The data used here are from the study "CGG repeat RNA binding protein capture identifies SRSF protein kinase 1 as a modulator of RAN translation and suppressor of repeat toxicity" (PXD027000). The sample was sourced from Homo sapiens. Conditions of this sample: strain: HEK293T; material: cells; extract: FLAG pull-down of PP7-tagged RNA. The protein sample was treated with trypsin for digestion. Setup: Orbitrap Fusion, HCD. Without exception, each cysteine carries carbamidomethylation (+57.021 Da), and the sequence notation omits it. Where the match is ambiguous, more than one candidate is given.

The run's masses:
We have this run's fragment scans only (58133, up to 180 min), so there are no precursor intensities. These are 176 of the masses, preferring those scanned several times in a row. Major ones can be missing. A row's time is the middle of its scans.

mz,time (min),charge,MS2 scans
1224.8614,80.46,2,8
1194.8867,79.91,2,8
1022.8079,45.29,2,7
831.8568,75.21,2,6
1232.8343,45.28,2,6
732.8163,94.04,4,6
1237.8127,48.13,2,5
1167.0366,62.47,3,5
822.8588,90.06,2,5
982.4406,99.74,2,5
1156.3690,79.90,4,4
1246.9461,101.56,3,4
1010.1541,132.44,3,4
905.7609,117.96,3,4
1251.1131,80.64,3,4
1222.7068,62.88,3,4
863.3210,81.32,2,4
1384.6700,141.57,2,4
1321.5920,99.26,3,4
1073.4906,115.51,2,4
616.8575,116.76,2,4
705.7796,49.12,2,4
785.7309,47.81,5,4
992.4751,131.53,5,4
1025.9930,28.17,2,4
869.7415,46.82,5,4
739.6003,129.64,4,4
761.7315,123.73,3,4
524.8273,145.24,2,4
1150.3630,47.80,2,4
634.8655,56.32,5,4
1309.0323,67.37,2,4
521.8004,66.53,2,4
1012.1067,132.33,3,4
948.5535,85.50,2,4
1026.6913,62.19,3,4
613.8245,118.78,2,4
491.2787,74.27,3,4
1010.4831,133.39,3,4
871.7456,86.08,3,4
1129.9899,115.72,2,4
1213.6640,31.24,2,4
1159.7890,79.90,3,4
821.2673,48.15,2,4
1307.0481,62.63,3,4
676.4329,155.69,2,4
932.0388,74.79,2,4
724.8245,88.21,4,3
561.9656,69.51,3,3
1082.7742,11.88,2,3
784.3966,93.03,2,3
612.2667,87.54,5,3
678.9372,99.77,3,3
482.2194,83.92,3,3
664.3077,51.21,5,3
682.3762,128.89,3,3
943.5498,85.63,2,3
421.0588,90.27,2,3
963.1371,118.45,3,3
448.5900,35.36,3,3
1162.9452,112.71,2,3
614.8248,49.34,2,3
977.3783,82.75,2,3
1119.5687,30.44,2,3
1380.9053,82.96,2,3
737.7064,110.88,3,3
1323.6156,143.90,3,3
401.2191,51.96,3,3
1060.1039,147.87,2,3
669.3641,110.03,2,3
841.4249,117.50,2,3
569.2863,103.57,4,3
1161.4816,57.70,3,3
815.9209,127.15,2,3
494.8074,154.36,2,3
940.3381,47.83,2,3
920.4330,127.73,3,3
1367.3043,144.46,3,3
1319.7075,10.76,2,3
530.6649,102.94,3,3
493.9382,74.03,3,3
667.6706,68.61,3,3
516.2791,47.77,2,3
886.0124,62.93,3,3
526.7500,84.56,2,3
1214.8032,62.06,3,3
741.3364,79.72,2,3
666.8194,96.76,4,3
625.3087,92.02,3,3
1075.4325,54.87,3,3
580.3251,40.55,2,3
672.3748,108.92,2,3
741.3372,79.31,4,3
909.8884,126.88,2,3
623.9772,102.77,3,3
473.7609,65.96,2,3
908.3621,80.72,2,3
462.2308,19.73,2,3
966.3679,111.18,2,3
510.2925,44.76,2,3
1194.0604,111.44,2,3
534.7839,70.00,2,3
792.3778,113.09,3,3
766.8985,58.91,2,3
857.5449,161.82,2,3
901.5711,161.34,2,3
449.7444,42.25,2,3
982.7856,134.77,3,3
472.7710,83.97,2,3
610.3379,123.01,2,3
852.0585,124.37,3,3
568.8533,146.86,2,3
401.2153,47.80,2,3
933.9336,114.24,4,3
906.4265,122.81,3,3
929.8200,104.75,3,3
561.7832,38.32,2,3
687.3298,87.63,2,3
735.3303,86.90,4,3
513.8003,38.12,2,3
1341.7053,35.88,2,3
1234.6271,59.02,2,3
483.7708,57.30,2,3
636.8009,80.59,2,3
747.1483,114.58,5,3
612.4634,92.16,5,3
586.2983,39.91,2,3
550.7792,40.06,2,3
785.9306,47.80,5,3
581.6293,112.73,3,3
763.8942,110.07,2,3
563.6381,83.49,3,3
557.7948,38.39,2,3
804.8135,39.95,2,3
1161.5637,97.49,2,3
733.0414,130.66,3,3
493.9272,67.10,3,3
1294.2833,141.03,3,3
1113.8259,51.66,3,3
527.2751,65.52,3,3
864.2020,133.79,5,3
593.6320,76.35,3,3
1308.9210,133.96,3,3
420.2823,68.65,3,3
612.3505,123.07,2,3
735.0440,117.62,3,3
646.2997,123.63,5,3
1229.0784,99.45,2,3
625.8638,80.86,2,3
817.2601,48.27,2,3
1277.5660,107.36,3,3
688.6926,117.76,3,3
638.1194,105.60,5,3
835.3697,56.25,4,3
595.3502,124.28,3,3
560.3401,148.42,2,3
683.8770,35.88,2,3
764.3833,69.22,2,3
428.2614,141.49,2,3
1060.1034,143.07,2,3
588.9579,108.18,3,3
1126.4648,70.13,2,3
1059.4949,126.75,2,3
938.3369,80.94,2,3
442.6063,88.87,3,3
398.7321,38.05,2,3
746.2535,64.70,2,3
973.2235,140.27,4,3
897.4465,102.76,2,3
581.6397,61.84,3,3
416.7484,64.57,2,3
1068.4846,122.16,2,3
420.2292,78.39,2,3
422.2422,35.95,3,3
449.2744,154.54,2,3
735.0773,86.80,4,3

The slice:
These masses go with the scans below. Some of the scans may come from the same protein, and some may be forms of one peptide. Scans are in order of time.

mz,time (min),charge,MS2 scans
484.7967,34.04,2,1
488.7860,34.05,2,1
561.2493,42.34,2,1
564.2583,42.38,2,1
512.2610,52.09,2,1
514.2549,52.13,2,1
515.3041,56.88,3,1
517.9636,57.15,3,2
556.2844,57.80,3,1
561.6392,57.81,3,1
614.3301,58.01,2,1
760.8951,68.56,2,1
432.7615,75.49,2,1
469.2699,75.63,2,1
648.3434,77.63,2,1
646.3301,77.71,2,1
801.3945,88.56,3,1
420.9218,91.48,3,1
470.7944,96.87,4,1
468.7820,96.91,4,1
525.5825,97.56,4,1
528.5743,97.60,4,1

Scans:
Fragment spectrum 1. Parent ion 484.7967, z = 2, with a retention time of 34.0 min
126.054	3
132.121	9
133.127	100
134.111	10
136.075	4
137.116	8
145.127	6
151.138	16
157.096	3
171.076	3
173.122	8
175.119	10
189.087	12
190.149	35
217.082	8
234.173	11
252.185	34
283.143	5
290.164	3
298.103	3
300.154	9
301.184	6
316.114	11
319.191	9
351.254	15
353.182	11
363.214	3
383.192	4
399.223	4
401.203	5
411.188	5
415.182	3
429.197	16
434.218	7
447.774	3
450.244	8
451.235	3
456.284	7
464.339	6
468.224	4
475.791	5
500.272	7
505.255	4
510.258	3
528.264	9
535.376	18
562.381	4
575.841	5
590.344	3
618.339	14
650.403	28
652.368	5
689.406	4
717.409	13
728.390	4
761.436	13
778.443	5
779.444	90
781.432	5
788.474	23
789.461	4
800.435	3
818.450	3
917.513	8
Proposed peptide: GK(+4.03)EDALVTK(+4.03)
Estimated confidence: 99%
Other contenders: -
Interpreted peaks: 133.127 [y1-H2O] | 134.111 [y1-NH3] | 151.138 [y1] | 173.122 [b2-NH3] | 190.149 [b2] | 234.173 [y2-H2O] | 252.185 [y2] | 298.103 [int. EDA-H2O] | 300.154 [int. DAL] | 301.184 [b3-H2O] | 316.114 [int. EDA] | 319.191 [b3] | 351.254 [y3] | 399.223 [int. DALV] | 429.197 [int. EDAL] | 434.218 [b4] | 447.774 [y8-NH3 2+] | 456.284 [y8 2+] | 464.339 [y4] | 475.791 [precursor-H2O 2+] | 505.255 [b5] | 535.376 [y5] | 590.344 [a6] | 618.339 [b6] | 650.403 [y6] | 717.409 [b7] | 761.436 [y7-H2O] | 779.444 [y7] | 818.450 [b8]

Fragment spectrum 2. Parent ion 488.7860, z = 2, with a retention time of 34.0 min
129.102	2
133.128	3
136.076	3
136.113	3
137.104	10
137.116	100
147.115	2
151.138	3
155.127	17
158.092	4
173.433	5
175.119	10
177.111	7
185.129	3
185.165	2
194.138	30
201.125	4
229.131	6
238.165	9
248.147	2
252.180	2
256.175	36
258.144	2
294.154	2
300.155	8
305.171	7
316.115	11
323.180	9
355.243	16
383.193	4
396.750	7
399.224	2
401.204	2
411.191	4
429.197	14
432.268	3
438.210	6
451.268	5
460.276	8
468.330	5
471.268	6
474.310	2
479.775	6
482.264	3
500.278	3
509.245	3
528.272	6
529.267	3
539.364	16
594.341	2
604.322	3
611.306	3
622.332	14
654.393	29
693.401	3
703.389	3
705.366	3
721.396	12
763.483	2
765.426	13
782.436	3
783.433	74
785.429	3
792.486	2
Proposed peptide: GK(+8.01)EDALVTK(+8.01)
Estimated confidence: 99%
Other contenders: -
Interpreted peaks: 137.116 [y1-H2O] | 155.127 [y1] | 177.111 [b2-NH3] | 185.129 [int. AL] | 194.138 [b2] | 201.125 [int. VT] | 238.165 [y2-H2O] | 256.175 [y2] | 300.155 [int. DAL] | 305.171 [b3-H2O] | 316.115 [int. EDA] | 323.180 [b3] | 355.243 [y3] | 399.224 [int. DALV] | 429.197 [int. EDAL] | 438.210 [b4] | 451.268 [y8-H2O 2+] | 460.276 [y8 2+] | 468.330 [y4] | 479.775 [precursor-H2O 2+] | 509.245 [b5] | 539.364 [y5] | 604.322 [b6-H2O] | 622.332 [b6] | 654.393 [y6] | 693.401 [a7] | 703.389 [b7-H2O] | 721.396 [b7] | 765.426 [y7-H2O] | 783.433 [y7]

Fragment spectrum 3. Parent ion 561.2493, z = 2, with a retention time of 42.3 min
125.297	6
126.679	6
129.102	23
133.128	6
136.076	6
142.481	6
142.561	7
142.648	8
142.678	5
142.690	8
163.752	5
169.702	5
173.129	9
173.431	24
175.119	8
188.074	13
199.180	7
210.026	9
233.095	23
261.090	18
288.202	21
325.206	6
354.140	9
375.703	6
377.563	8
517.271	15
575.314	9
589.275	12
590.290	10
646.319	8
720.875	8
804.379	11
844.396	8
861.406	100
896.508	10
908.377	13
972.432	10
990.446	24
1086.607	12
Proposed peptide: MEGGTENDLR
Estimated confidence: 99%
Other contenders: -
Interpreted peaks: 175.119 [y1] | 233.095 [a2] | 261.090 [b2] | 288.202 [y2] | 517.271 [y4] | 646.319 [y5] | 804.379 [y7] | 861.406 [y8] | 972.432 [y9-H2O] | 990.446 [y9]

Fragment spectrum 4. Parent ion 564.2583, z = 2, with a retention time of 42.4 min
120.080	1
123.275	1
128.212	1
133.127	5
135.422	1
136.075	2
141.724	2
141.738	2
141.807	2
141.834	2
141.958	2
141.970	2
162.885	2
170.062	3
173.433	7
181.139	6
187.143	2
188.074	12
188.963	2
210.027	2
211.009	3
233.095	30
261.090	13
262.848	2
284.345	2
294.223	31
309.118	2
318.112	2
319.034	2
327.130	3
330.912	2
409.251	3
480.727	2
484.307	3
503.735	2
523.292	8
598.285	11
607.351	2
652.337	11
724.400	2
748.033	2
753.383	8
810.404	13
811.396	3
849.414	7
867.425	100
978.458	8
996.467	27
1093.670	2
Against scan 3, the neutral mass is about 6.02 Da heavier. The peaks in common include scan 3's b2. Moved by the same mass: that scan's y1 to 181.139, y2 to 294.223, y4 to 523.292, y5 to 652.337, y7 to 810.404.
Proposed peptide: MEGGTENDLR(+6.02)
Estimated confidence: 99%
Other contenders: -
Interpreted peaks: 181.139 [y1] | 233.095 [a2] | 261.090 [b2] | 294.223 [y2] | 318.112 [b3] | 409.251 [y3] | 523.292 [y4] | 652.337 [y5] | 753.383 [y6] | 810.404 [y7] | 849.414 [y8-H2O] | 867.425 [y8] | 978.458 [y9-H2O] | 996.467 [y9]

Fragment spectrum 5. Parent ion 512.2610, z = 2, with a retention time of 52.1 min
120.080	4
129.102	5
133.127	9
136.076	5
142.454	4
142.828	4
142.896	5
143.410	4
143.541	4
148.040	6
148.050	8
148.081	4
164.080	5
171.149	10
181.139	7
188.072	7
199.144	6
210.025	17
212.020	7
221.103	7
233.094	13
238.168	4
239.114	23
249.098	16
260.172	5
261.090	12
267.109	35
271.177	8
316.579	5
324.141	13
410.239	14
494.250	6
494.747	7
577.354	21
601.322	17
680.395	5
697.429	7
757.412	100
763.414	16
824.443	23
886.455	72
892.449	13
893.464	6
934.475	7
Proposed peptide: HEGVFICR(+6.02)
Estimated confidence: 98%
Other contenders: -
Interpreted peaks: 120.080 [immonium F] | 181.139 [y1] | 239.114 [a2] | 249.098 [b2-H2O] | 267.109 [b2] | 324.141 [y2-NH3] | 601.322 [y4] | 757.412 [y6] | 886.455 [y7]

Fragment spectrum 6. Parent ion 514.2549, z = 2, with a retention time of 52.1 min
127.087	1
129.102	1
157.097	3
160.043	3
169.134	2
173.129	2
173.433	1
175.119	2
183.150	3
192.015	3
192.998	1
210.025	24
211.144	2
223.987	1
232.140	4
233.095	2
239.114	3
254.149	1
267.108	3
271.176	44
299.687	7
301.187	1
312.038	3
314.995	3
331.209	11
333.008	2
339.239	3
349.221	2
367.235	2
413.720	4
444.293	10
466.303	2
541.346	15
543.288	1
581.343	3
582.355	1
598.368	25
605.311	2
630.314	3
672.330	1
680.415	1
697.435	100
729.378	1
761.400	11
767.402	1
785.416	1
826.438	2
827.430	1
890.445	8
Proposed peptide: HEGVFICR(+10.01)
Estimated confidence: 35%
Other contenders: another sequence or form 65%
Interpreted peaks: 239.114 [a2] | 267.108 [b2] | 605.311 [y4] | 761.400 [y6] | 890.445 [y7]

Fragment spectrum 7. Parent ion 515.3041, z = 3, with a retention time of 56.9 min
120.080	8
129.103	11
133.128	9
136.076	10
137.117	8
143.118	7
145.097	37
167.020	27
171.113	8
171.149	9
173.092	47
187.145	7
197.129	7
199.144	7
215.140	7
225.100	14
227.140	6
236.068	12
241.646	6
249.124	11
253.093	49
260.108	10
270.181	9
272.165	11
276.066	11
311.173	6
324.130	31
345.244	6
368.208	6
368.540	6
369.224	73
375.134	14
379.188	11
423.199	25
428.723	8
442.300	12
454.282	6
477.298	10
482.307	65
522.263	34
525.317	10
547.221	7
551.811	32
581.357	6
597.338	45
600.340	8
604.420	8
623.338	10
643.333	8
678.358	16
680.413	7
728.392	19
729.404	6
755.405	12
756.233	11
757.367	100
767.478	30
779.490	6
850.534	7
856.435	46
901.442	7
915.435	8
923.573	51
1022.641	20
Proposed peptide: DHAVVVGVYR(+6.02)PPPK(+4.03)
Estimated confidence: 99%
Other contenders: -
Interpreted peaks: 133.128 [y1-H2O] | 136.076 [immonium Y] | 225.100 [a2] | 253.093 [b2] | 270.181 [int. AVV] | 311.173 [b6 2+] | 324.130 [b3] | 345.244 [y3] | 423.199 [b4] | 442.300 [y4] | 522.263 [b5] | 551.811 [b10 2+] | 600.340 [b11 2+] | 604.420 [y5] | 678.358 [b7] | 767.478 [y6] | 923.573 [y8] | 1022.641 [y9]

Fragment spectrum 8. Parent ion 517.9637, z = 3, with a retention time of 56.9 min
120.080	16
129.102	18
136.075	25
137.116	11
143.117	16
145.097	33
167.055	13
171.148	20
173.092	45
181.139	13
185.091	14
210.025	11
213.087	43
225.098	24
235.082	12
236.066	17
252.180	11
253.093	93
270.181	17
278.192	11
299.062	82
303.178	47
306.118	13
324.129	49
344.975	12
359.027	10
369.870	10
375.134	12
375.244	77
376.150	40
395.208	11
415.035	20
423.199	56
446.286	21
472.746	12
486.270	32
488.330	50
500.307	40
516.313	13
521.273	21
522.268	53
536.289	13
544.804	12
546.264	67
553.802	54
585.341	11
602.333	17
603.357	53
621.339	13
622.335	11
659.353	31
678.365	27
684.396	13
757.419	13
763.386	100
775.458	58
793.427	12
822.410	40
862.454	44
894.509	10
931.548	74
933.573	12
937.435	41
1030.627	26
Compared with scan 7, this peptide measures about 7.98 Da heavier. Shared peaks include that scan's b2, b3, b4 and b5. Shifted by that mass: that scan's y6 to 775.458, y8 to 931.548.
Proposed peptide: DHAVVVGVYR(+10.01)PPPK(+8.01)
Estimated confidence: 99%
Other contenders: -
Interpreted peaks: 136.075 [immonium Y] | 137.116 [y1-H2O] | 225.098 [a2] | 235.082 [b2-H2O] | 252.180 [y2] | 253.093 [b2] | 270.181 [int. AVV] | 306.118 [b3-H2O] | 324.129 [b3] | 423.199 [b4] | 446.286 [y4] | 486.270 [int. GVYR(+10.01)] | 522.268 [b5] | 553.802 [b10 2+] | 602.333 [b11 2+] | 621.339 [b6] | 775.458 [y6] | 931.548 [y8]

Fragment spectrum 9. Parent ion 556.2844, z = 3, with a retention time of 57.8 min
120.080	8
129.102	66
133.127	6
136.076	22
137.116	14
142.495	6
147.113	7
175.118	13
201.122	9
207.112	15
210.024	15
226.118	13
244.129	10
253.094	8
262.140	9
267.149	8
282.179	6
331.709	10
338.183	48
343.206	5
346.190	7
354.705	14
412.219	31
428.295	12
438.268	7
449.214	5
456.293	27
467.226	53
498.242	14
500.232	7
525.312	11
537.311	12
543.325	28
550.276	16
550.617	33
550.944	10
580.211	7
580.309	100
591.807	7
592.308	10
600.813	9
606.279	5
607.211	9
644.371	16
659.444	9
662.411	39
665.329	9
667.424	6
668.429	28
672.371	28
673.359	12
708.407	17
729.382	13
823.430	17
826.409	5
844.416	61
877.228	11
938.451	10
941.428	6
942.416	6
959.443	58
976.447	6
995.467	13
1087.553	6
Proposed peptide: RVSISEGDDKIEYR
Estimated confidence: 99%
Other contenders: -
Interpreted peaks: 120.080 [b2-NH3 2+] | 136.076 [immonium Y] | 175.118 [y1] | 201.122 [int. SI] | 244.129 [int. DK] | 338.183 [y2] | 343.206 [b3] | 346.190 [y5-NH3 2+] | 354.705 [y5 2+] | 412.219 [y6 2+] | 428.295 [a4] | 449.214 [y3-H2O] | 456.293 [b4] | 467.226 [y3] | 498.242 [y8 2+] | 525.312 [b5-H2O] | 543.325 [b5] | 550.276 [precursor-H2O 3+] | 550.617 [precursor-NH3 3+] | 580.309 [y4] | 591.807 [b11-H2O 2+] | 592.308 [b11-NH3 2+] | 600.813 [b11 2+] | 606.279 [y10 2+] | 644.371 [a6] | 665.329 [b12 2+] | 672.371 [b6] | 708.407 [y5] | 729.382 [b7] | 823.430 [y6] | 826.409 [b8-H2O] | 844.416 [b8] | 938.451 [y7] | 941.428 [b9-H2O] | 942.416 [b9-NH3] | 959.443 [b9] | 995.467 [y8] | 1087.553 [b10]

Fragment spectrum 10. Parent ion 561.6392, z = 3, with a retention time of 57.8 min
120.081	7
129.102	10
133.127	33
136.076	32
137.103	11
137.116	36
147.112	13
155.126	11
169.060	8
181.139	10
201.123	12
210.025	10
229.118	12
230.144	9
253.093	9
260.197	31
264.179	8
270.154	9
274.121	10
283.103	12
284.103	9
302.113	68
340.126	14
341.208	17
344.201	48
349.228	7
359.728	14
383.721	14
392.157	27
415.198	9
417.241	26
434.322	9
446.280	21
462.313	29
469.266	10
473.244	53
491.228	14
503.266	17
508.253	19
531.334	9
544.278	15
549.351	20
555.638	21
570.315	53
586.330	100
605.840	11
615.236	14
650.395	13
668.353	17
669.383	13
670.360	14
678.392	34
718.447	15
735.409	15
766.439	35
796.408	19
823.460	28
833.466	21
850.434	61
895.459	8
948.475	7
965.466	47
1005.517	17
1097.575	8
Proposed peptide: R(+6.02)VSISEGDDK(+4.03)IEYR(+6.02)
Estimated confidence: 99%
Other contenders: -
Interpreted peaks: 136.076 [immonium Y] | 181.139 [y1] | 201.123 [int. SI] | 344.201 [y2] | 349.228 [b3] | 359.728 [y5 2+] | 417.241 [y6 2+] | 462.313 [b4] | 473.244 [y3] | 503.266 [y8 2+] | 531.334 [b5-H2O] | 549.351 [b5] | 555.638 [precursor-H2O 3+] | 586.330 [y4] | 605.840 [b11 2+] | 650.395 [a6] | 670.360 [b12 2+] | 678.392 [b6] | 718.447 [y5] | 735.409 [b7] | 833.466 [y6] | 850.434 [b8] | 965.466 [b9] | 1005.517 [y8] | 1097.575 [b10]

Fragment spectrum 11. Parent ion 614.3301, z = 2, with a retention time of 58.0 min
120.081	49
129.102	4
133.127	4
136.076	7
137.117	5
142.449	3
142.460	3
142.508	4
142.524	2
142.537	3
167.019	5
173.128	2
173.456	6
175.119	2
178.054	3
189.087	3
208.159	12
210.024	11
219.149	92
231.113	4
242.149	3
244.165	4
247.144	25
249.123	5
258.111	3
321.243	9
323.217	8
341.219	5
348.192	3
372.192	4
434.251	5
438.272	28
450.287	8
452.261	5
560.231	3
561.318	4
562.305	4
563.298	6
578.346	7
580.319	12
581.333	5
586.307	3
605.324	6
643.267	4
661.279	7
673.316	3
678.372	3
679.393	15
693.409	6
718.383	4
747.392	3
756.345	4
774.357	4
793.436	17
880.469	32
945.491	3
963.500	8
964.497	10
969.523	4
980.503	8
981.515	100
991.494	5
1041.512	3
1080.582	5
Proposed peptide: FVTSNTQELGK(+4.03)
Estimated confidence: 99%
Other contenders: -
Interpreted peaks: 120.081 [immonium F] | 133.127 [y1-H2O] | 189.087 [int. TS] | 208.159 [y2] | 219.149 [a2] | 247.144 [b2] | 321.243 [y3] | 348.192 [b3] | 450.287 [y4] | 561.318 [y5-NH3] | 578.346 [y5] | 605.324 [precursor-H2O 2+] | 679.393 [y6] | 793.436 [y7] | 880.469 [y8] | 963.500 [y9-H2O] | 964.497 [y9-NH3] | 981.515 [y9] | 1080.582 [y10]

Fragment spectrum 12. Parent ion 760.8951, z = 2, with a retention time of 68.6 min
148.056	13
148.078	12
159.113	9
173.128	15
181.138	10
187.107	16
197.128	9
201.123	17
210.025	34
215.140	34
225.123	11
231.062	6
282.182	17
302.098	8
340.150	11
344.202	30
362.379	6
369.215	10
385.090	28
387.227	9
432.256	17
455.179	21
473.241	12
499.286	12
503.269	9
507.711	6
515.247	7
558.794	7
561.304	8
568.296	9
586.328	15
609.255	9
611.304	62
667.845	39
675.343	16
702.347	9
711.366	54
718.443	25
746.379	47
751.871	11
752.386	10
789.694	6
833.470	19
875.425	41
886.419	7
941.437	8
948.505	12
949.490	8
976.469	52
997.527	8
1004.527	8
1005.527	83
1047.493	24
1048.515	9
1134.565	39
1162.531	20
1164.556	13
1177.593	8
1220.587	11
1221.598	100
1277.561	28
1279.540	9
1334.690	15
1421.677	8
Compared with scan 10, this peptide measures about 162.12 Da lighter. The peaks in common include scan 10's y1, y2, y3, y4, y5, y6, y8 and y8 2+. Shifted by that mass: that scan's b3 to 187.107 (b2 here), b5 to 387.227 (b4 here).
Proposed peptide: VSISEGDDK(+4.03)IEYR(+6.02)
Estimated confidence: 99%
Other contenders: -
Interpreted peaks: 159.113 [a2] | 173.128 [int. SI-CO] | 181.138 [y1] | 187.107 [b2] | 201.123 [int. SI] | 231.062 [int. DD] | 282.182 [b3-H2O] | 302.098 [int. EGD] | 344.202 [y2] | 369.215 [b4-H2O] | 387.227 [b4] | 473.241 [y3] | 503.269 [y8 2+] | 586.328 [y4] | 611.304 [y10 2+] | 667.845 [y11 2+] | 702.347 [y12-H2O 2+] | 711.366 [y12 2+] | 718.443 [y5] | 752.386 [precursor-NH3 2+] | 833.470 [y6] | 948.505 [y7] | 1005.527 [y8] | 1134.565 [y9] | 1177.593 [b11] | 1221.598 [y10] | 1334.690 [y11]

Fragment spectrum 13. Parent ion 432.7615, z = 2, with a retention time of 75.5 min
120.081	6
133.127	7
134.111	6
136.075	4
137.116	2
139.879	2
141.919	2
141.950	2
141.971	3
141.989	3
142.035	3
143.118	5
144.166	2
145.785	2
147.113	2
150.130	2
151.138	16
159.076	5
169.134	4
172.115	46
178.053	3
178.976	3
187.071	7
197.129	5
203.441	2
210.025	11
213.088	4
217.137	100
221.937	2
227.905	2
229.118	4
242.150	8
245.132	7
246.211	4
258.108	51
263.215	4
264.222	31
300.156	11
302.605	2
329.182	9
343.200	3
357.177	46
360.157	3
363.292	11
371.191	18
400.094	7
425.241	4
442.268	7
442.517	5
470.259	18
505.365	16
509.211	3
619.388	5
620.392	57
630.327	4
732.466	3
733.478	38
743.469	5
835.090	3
Proposed peptide: MLDAAVIK(+4.03)
Estimated confidence: 99%
Other contenders: -
Interpreted peaks: 133.127 [y1-H2O] | 134.111 [y1-NH3] | 151.138 [y1] | 159.076 [int. DA-CO] | 187.071 [int. DA] | 217.137 [a2] | 229.118 [int. LD] | 242.150 [int. AAV] | 245.132 [b2] | 246.211 [y2-H2O] | 258.108 [int. DAA] | 264.222 [y2] | 300.156 [int. LDA] | 357.177 [int. DAAV] | 360.157 [b3] | 363.292 [y3] | 371.191 [int. LDAA] | 505.365 [y5] | 620.392 [y6] | 733.478 [y7]

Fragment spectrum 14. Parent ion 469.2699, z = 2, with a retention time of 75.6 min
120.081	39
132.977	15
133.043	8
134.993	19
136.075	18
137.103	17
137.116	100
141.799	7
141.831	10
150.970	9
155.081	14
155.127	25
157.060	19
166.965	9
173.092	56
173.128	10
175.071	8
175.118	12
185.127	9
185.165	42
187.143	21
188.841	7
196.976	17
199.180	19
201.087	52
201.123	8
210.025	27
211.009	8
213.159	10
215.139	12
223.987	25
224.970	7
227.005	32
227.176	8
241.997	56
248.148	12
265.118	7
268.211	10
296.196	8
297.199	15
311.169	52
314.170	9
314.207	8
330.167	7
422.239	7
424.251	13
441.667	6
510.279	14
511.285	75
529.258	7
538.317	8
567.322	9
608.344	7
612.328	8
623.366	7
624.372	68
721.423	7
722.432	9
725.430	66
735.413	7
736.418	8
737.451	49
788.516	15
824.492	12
Proposed peptide: AEIISLCK(+4.03)
Estimated confidence: 99%
Other contenders: -
Interpreted peaks: 133.043 [immonium C(cam)] | 173.092 [a2] | 201.087 [b2] | 296.196 [int. IIS-H2O] | 311.169 [y2] | 314.170 [b3] | 314.207 [int. IIS] | 424.251 [y3] | 511.285 [y4] | 624.372 [y5] | 737.451 [y6]

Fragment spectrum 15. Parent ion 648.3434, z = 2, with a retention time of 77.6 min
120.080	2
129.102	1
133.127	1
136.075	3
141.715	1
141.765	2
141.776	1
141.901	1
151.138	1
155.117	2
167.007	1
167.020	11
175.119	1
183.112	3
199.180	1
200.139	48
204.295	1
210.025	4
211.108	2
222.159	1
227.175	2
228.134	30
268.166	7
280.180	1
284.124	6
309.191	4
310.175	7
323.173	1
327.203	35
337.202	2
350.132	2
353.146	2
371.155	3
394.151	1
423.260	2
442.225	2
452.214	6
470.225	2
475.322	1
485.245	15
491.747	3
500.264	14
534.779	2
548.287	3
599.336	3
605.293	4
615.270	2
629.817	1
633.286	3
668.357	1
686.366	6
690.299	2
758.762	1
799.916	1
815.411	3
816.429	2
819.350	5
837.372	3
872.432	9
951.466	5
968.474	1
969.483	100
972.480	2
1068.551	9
Proposed peptide: NLVPGESVYGEK(+4.03)
Estimated confidence: 99%
Other contenders: -
Interpreted peaks: 133.127 [y1-H2O] | 136.075 [immonium Y] | 151.138 [y1] | 200.139 [a2] | 211.108 [b2-NH3] | 228.134 [b2] | 280.180 [y2] | 284.124 [int. PGE] | 309.191 [b3-H2O] | 310.175 [b3-NH3] | 327.203 [b3] | 337.202 [y3] | 350.132 [int. YGE] | 371.155 [int. PGES] | 470.225 [int. PGESV] | 485.245 [y9 2+] | 500.264 [y4] | 534.779 [y10 2+] | 599.336 [y5] | 633.286 [int. PGESVY] | 668.357 [y6-H2O] | 686.366 [y6] | 815.411 [y7] | 872.432 [y8] | 951.466 [y9-H2O] | 969.483 [y9] | 1068.551 [y10]

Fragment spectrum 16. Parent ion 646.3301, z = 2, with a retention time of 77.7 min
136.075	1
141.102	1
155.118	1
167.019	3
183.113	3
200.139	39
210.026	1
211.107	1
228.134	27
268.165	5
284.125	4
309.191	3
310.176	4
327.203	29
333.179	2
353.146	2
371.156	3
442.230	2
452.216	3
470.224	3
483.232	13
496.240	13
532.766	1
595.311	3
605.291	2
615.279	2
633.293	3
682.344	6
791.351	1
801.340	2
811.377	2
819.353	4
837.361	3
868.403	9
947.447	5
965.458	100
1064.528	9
Against scan 15, the neutral mass is about 4.03 Da lighter. The peaks in common include that scan's b2 and b3. Shifted by that mass: scan 15's y3 to 333.179, y4 to 496.240, y5 to 595.311, y6 to 682.344, y7 to 811.377.
Proposed peptide: NLVPGESVYGEK
Estimated confidence: 99%
Other contenders: -
Interpreted peaks: 136.075 [immonium Y] | 200.139 [a2] | 211.107 [b2-NH3] | 228.134 [b2] | 284.125 [int. PGE] | 309.191 [b3-H2O] | 310.176 [b3-NH3] | 327.203 [b3] | 333.179 [y3] | 371.156 [int. PGES] | 470.224 [int. PGESV] | 483.232 [y9 2+] | 496.240 [y4] | 532.766 [y10 2+] | 595.311 [y5] | 682.344 [y6] | 811.377 [y7] | 868.403 [y8] | 947.447 [y9-H2O] | 965.458 [y9] | 1064.528 [y10]

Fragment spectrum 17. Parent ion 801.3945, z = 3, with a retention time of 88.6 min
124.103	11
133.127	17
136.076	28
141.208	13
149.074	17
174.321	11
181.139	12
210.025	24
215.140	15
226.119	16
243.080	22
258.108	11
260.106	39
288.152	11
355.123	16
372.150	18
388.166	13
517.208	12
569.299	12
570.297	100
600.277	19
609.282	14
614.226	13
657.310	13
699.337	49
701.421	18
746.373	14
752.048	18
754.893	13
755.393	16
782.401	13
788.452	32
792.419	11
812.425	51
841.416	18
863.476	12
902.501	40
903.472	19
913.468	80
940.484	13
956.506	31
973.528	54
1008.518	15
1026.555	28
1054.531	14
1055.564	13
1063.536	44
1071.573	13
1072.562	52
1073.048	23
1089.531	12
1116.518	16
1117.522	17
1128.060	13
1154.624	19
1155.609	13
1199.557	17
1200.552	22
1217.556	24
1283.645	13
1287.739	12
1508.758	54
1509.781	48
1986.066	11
Proposed peptide: MQQENMK(+4.03)PQEQLTLEPYER(+6.02)
Estimated confidence: 99%
Other contenders: -
Interpreted peaks: 136.076 [immonium Y] | 181.139 [y1] | 215.140 [int. LT] | 226.119 [int. PQ] | 243.080 [b2-NH3] | 258.108 [int. QE] | 260.106 [b2] | 372.150 [int. QEN] | 388.166 [b3] | 517.208 [b4] | 569.299 [y9-NH3 2+] | 570.297 [y4] | 614.226 [b5-NH3] | 699.337 [y5] | 746.373 [y12-NH3 2+] | 754.893 [y12 2+] | 755.393 [y12 2+ isotope] | 812.425 [y6] | 913.468 [y7] | 1026.555 [y8] | 1063.536 [y17-NH3 2+] | 1154.624 [y9] | 1283.645 [y10] | 1508.758 [y12]

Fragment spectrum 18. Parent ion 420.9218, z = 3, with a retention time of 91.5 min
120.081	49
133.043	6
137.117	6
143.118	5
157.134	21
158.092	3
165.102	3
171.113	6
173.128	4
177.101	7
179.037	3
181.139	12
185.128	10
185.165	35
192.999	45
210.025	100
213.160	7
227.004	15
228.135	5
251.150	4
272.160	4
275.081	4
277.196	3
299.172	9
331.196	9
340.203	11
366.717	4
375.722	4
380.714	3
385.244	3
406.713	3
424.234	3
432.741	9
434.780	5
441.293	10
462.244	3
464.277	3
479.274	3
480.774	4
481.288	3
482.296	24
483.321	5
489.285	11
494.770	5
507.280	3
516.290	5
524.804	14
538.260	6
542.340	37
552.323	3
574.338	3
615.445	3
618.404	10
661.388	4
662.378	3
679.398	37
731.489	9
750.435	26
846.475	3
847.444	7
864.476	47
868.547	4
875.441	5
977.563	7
Proposed peptide: IVALNAHTFLR(+6.02)
Estimated confidence: 99%
Other contenders: -
Interpreted peaks: 120.081 [immonium F] | 143.118 [int. VA-CO] | 157.134 [int. AL-CO] | 171.113 [int. VA] | 181.139 [y1] | 185.128 [int. AL] | 185.165 [a2] | 213.160 [b2] | 228.135 [int. LN] | 277.196 [y2-NH3] | 299.172 [int. ALN] | 331.196 [y5-H2O 2+] | 340.203 [y5 2+] | 366.717 [y6-H2O 2+] | 375.722 [y6 2+] | 424.234 [y7-NH3 2+] | 432.741 [y7 2+] | 441.293 [y3] | 480.774 [y8-NH3 2+] | 489.285 [y8 2+] | 516.290 [y9-NH3 2+] | 524.804 [y9 2+] | 542.340 [y4] | 574.338 [y10 2+] | 661.388 [y5-H2O] | 662.378 [y5-NH3] | 679.398 [y5] | 750.435 [y6] | 846.475 [y7-H2O] | 847.444 [y7-NH3] | 864.476 [y7] | 977.563 [y8]

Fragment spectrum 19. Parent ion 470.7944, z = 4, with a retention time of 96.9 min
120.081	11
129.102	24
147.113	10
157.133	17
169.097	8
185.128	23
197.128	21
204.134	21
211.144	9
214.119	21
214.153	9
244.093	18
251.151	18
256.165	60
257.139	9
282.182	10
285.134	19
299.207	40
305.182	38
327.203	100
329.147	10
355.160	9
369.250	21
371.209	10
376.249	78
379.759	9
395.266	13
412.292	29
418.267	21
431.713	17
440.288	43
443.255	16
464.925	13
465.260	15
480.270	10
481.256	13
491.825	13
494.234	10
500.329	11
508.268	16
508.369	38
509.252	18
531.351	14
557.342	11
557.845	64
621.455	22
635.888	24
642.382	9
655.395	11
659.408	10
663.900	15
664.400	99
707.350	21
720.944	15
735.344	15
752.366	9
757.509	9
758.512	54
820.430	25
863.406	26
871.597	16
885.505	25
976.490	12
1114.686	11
Proposed peptide: LAAAILGGVDQIHIK(+4.03)PGAK(+4.03)
Estimated confidence: 99%
Other contenders: -
Interpreted peaks: 157.133 [a2] | 185.128 [b2] | 214.119 [int. AAA] | 244.093 [int. DQ] | 251.151 [int. IH] | 256.165 [b3] | 299.207 [a4] | 327.203 [b4] | 329.147 [int. GGVD] | 369.250 [int. AAIL] | 376.249 [y4] | 379.759 [y7 2+] | 412.292 [a5] | 440.288 [b5] | 494.234 [int. DQIH] | 500.329 [y9 2+] | 508.369 [y5] | 557.845 [y10 2+] | 621.455 [y6] | 635.888 [y12 2+] | 655.395 [y13-H2O 2+] | 664.400 [y13 2+] | 720.944 [y14 2+] | 758.512 [y7] | 871.597 [y8] | 1114.686 [y10]

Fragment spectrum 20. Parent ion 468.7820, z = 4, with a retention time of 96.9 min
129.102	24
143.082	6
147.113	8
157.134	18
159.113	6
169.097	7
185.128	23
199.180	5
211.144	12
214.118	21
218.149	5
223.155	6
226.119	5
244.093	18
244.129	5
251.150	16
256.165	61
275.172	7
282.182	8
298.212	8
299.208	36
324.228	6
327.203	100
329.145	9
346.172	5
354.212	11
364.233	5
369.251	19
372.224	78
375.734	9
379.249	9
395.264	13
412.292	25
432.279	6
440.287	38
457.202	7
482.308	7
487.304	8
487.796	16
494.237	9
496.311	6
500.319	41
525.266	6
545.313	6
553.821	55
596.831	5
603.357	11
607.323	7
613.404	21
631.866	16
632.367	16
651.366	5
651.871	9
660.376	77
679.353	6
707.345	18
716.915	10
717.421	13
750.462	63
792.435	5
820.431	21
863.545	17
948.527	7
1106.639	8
Against scan 19, this peptide measures about 8.05 Da lighter. Recurring here: that scan's b2, b3, b4 and b5. Moved by the same mass, divided by the ion's charge: that scan's y5 to 500.319, y6 to 613.404, y7 to 750.462, y7 2+ to 375.734, y8 to 863.545.
Proposed peptide: LAAAILGGVDQIHIKPGAK
Estimated confidence: 99%
Other contenders: -
Interpreted peaks: 129.102 [y1-H2O] | 143.082 [int. AA] | 147.113 [y1] | 157.134 [a2] | 185.128 [b2] | 214.118 [int. AAA] | 218.149 [y2] | 223.155 [int. IH-CO] | 226.119 [int. PGA] | 244.093 [int. DQ] | 251.150 [int. IH] | 256.165 [b3] | 275.172 [y3] | 298.212 [int. AIL] | 299.208 [a4] | 327.203 [b4] | 329.145 [int. GGVD] | 354.212 [y4-H2O] | 364.233 [int. IHI] | 369.251 [int. AAIL] | 372.224 [y4] | 375.734 [y7 2+] | 379.249 [int. HIK] | 412.292 [a5] | 432.279 [y8 2+] | 440.287 [b5] | 487.796 [y9-NH3 2+] | 494.237 [int. DQIH] | 496.311 [y9 2+] | 500.319 [y5] | 553.821 [y10 2+] | 603.357 [y11 2+] | 613.404 [y6] | 631.866 [y12 2+] | 632.367 [y12 2+ isotope] | 651.366 [y13-H2O 2+] | 660.376 [y13 2+] | 716.915 [y14 2+] | 717.421 [y14 2+ isotope] | 750.462 [y7] | 863.545 [y8] | 1106.639 [y10]

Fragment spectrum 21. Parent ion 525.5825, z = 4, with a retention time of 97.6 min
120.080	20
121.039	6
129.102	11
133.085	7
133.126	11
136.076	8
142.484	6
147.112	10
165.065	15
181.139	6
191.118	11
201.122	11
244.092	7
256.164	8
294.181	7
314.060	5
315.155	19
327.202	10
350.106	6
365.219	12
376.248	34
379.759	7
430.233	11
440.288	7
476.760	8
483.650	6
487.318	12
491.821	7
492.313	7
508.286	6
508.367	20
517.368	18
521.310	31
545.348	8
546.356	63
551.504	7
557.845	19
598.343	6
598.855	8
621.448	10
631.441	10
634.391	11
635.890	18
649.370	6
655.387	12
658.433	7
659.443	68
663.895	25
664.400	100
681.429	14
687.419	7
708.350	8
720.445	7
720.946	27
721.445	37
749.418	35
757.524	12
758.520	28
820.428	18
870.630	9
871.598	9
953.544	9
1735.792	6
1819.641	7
Against scan 19, this peptide measures about 219.15 Da heavier. Recurring here: scan 19's y6, y7, y7 2+, y8, y10 2+, y12 2+, y13 2+ and y14 2+. Shifted by that mass: that scan's b4 to 546.356 (b6 here), b5 to 659.443 (b7 here).
Proposed peptide: SK(+4.03)LAAAILGGVDQIHIK(+4.03)PGAK(+4.03)
Estimated confidence: 98%
Other contenders: -
Interpreted peaks: 133.126 [y1-H2O] | 244.092 [int. DQ] | 256.164 [int. LAA] | 327.202 [int. LAAA] | 376.248 [y4] | 379.759 [y7 2+] | 491.821 [y9-NH3 2+] | 508.367 [y5] | 546.356 [b6] | 557.845 [y10 2+] | 598.855 [y11-NH3 2+] | 621.448 [y6] | 631.441 [a7] | 635.890 [y12 2+] | 655.387 [y13-H2O 2+] | 659.443 [b7] | 664.400 [y13 2+] | 720.946 [y14 2+] | 721.445 [y14 2+ isotope] | 758.520 [y7] | 871.598 [y8]

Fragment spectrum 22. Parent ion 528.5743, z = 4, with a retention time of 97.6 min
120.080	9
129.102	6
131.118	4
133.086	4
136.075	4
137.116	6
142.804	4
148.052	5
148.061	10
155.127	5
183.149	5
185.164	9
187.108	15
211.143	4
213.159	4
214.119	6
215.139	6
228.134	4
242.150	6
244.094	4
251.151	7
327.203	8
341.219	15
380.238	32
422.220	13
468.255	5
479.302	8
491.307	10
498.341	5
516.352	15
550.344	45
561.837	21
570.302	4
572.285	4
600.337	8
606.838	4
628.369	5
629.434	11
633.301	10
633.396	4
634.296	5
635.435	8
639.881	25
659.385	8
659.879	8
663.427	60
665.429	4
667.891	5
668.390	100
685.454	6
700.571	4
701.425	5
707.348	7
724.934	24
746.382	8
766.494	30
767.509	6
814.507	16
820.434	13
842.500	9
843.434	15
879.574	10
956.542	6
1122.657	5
Proposed peptide: SK(+8.01)LAAAILGGVDQIHIK(+8.01)PGAK(+8.01)
Estimated confidence: 99%
Other contenders: -
Interpreted peaks: 137.116 [y1-H2O] | 155.127 [y1] | 214.119 [int. AAA] | 228.134 [int. LGG] | 242.150 [int. QI] | 244.094 [int. DQ] | 251.151 [int. IH] | 327.203 [int. LAAA] | 341.219 [int. ILGG] | 380.238 [y4] | 479.302 [b5] | 516.352 [y5] | 550.344 [b6] | 561.837 [y10 2+] | 629.434 [y6] | 635.435 [a7] | 639.881 [y12 2+] | 659.385 [y13-H2O 2+] | 659.879 [y13-NH3 2+] | 663.427 [b7] | 668.390 [y13 2+] | 724.934 [y14 2+] | 766.494 [y7] | 879.574 [y8] | 1122.657 [y10]

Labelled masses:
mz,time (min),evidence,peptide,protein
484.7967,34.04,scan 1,GK(+4.03)EDALVTK(+4.03),FBL
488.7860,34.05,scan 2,GK(+8.01)EDALVTK(+8.01),FBL
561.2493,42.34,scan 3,MEGGTENDLR,SRRT
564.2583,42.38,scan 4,MEGGTENDLR(+6.02),SRRT
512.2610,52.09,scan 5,HEGVFICR(+6.02),FBL
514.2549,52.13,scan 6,HEGVFICR(+10.01) (only a guess),"FBL, if the peptide is right"
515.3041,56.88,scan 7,DHAVVVGVYR(+6.02)PPPK(+4.03),FBL
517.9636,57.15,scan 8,DHAVVVGVYR(+10.01)PPPK(+8.01),FBL
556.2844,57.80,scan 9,RVSISEGDDKIEYR,FBL
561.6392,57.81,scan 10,R(+6.02)VSISEGDDK(+4.03)IEYR(+6.02),FBL
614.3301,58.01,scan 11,FVTSNTQELGK(+4.03),SRRT
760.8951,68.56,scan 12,VSISEGDDK(+4.03)IEYR(+6.02),FBL
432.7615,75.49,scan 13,MLDAAVIK(+4.03),SRRT
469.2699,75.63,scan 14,AEIISLCK(+4.03),SRRT
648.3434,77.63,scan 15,NLVPGESVYGEK(+4.03),FBL
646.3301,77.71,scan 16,NLVPGESVYGEK,FBL
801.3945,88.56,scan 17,MQQENMK(+4.03)PQEQLTLEPYER(+6.02),FBL
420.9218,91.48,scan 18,IVALNAHTFLR(+6.02),FBL (or a close relative)
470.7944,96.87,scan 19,LAAAILGGVDQIHIK(+4.03)PGAK(+4.03),FBL
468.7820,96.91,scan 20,LAAAILGGVDQIHIKPGAK,FBL
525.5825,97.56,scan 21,SK(+4.03)LAAAILGGVDQIHIK(+4.03)PGAK(+4.03),FBL
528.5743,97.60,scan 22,SK(+8.01)LAAAILGGVDQIHIK(+8.01)PGAK(+8.01),FBL

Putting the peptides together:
- Scans 1, 2, 5, 7, 8, 9, 10, 12, 15, 16, 17, 18, 19, 20, 21 and 22: 10 peptides of rRNA 2'-O-methyltransferase fibrillarin (FBL, P22087). These scans cover residues 93-135, 142-162, 245-255 and 286-318 of its 321 residues. 1 of the peptides could also come from a close relative. Scan 6 may belong here too.
- Scans 3, 4, 11, 13 and 14: 4 peptides of Serrate RNA effector molecule homolog (SRRT, Q9BXP5). These scans cover residues 249-266, 435-442 and 700-710 of its 876 residues.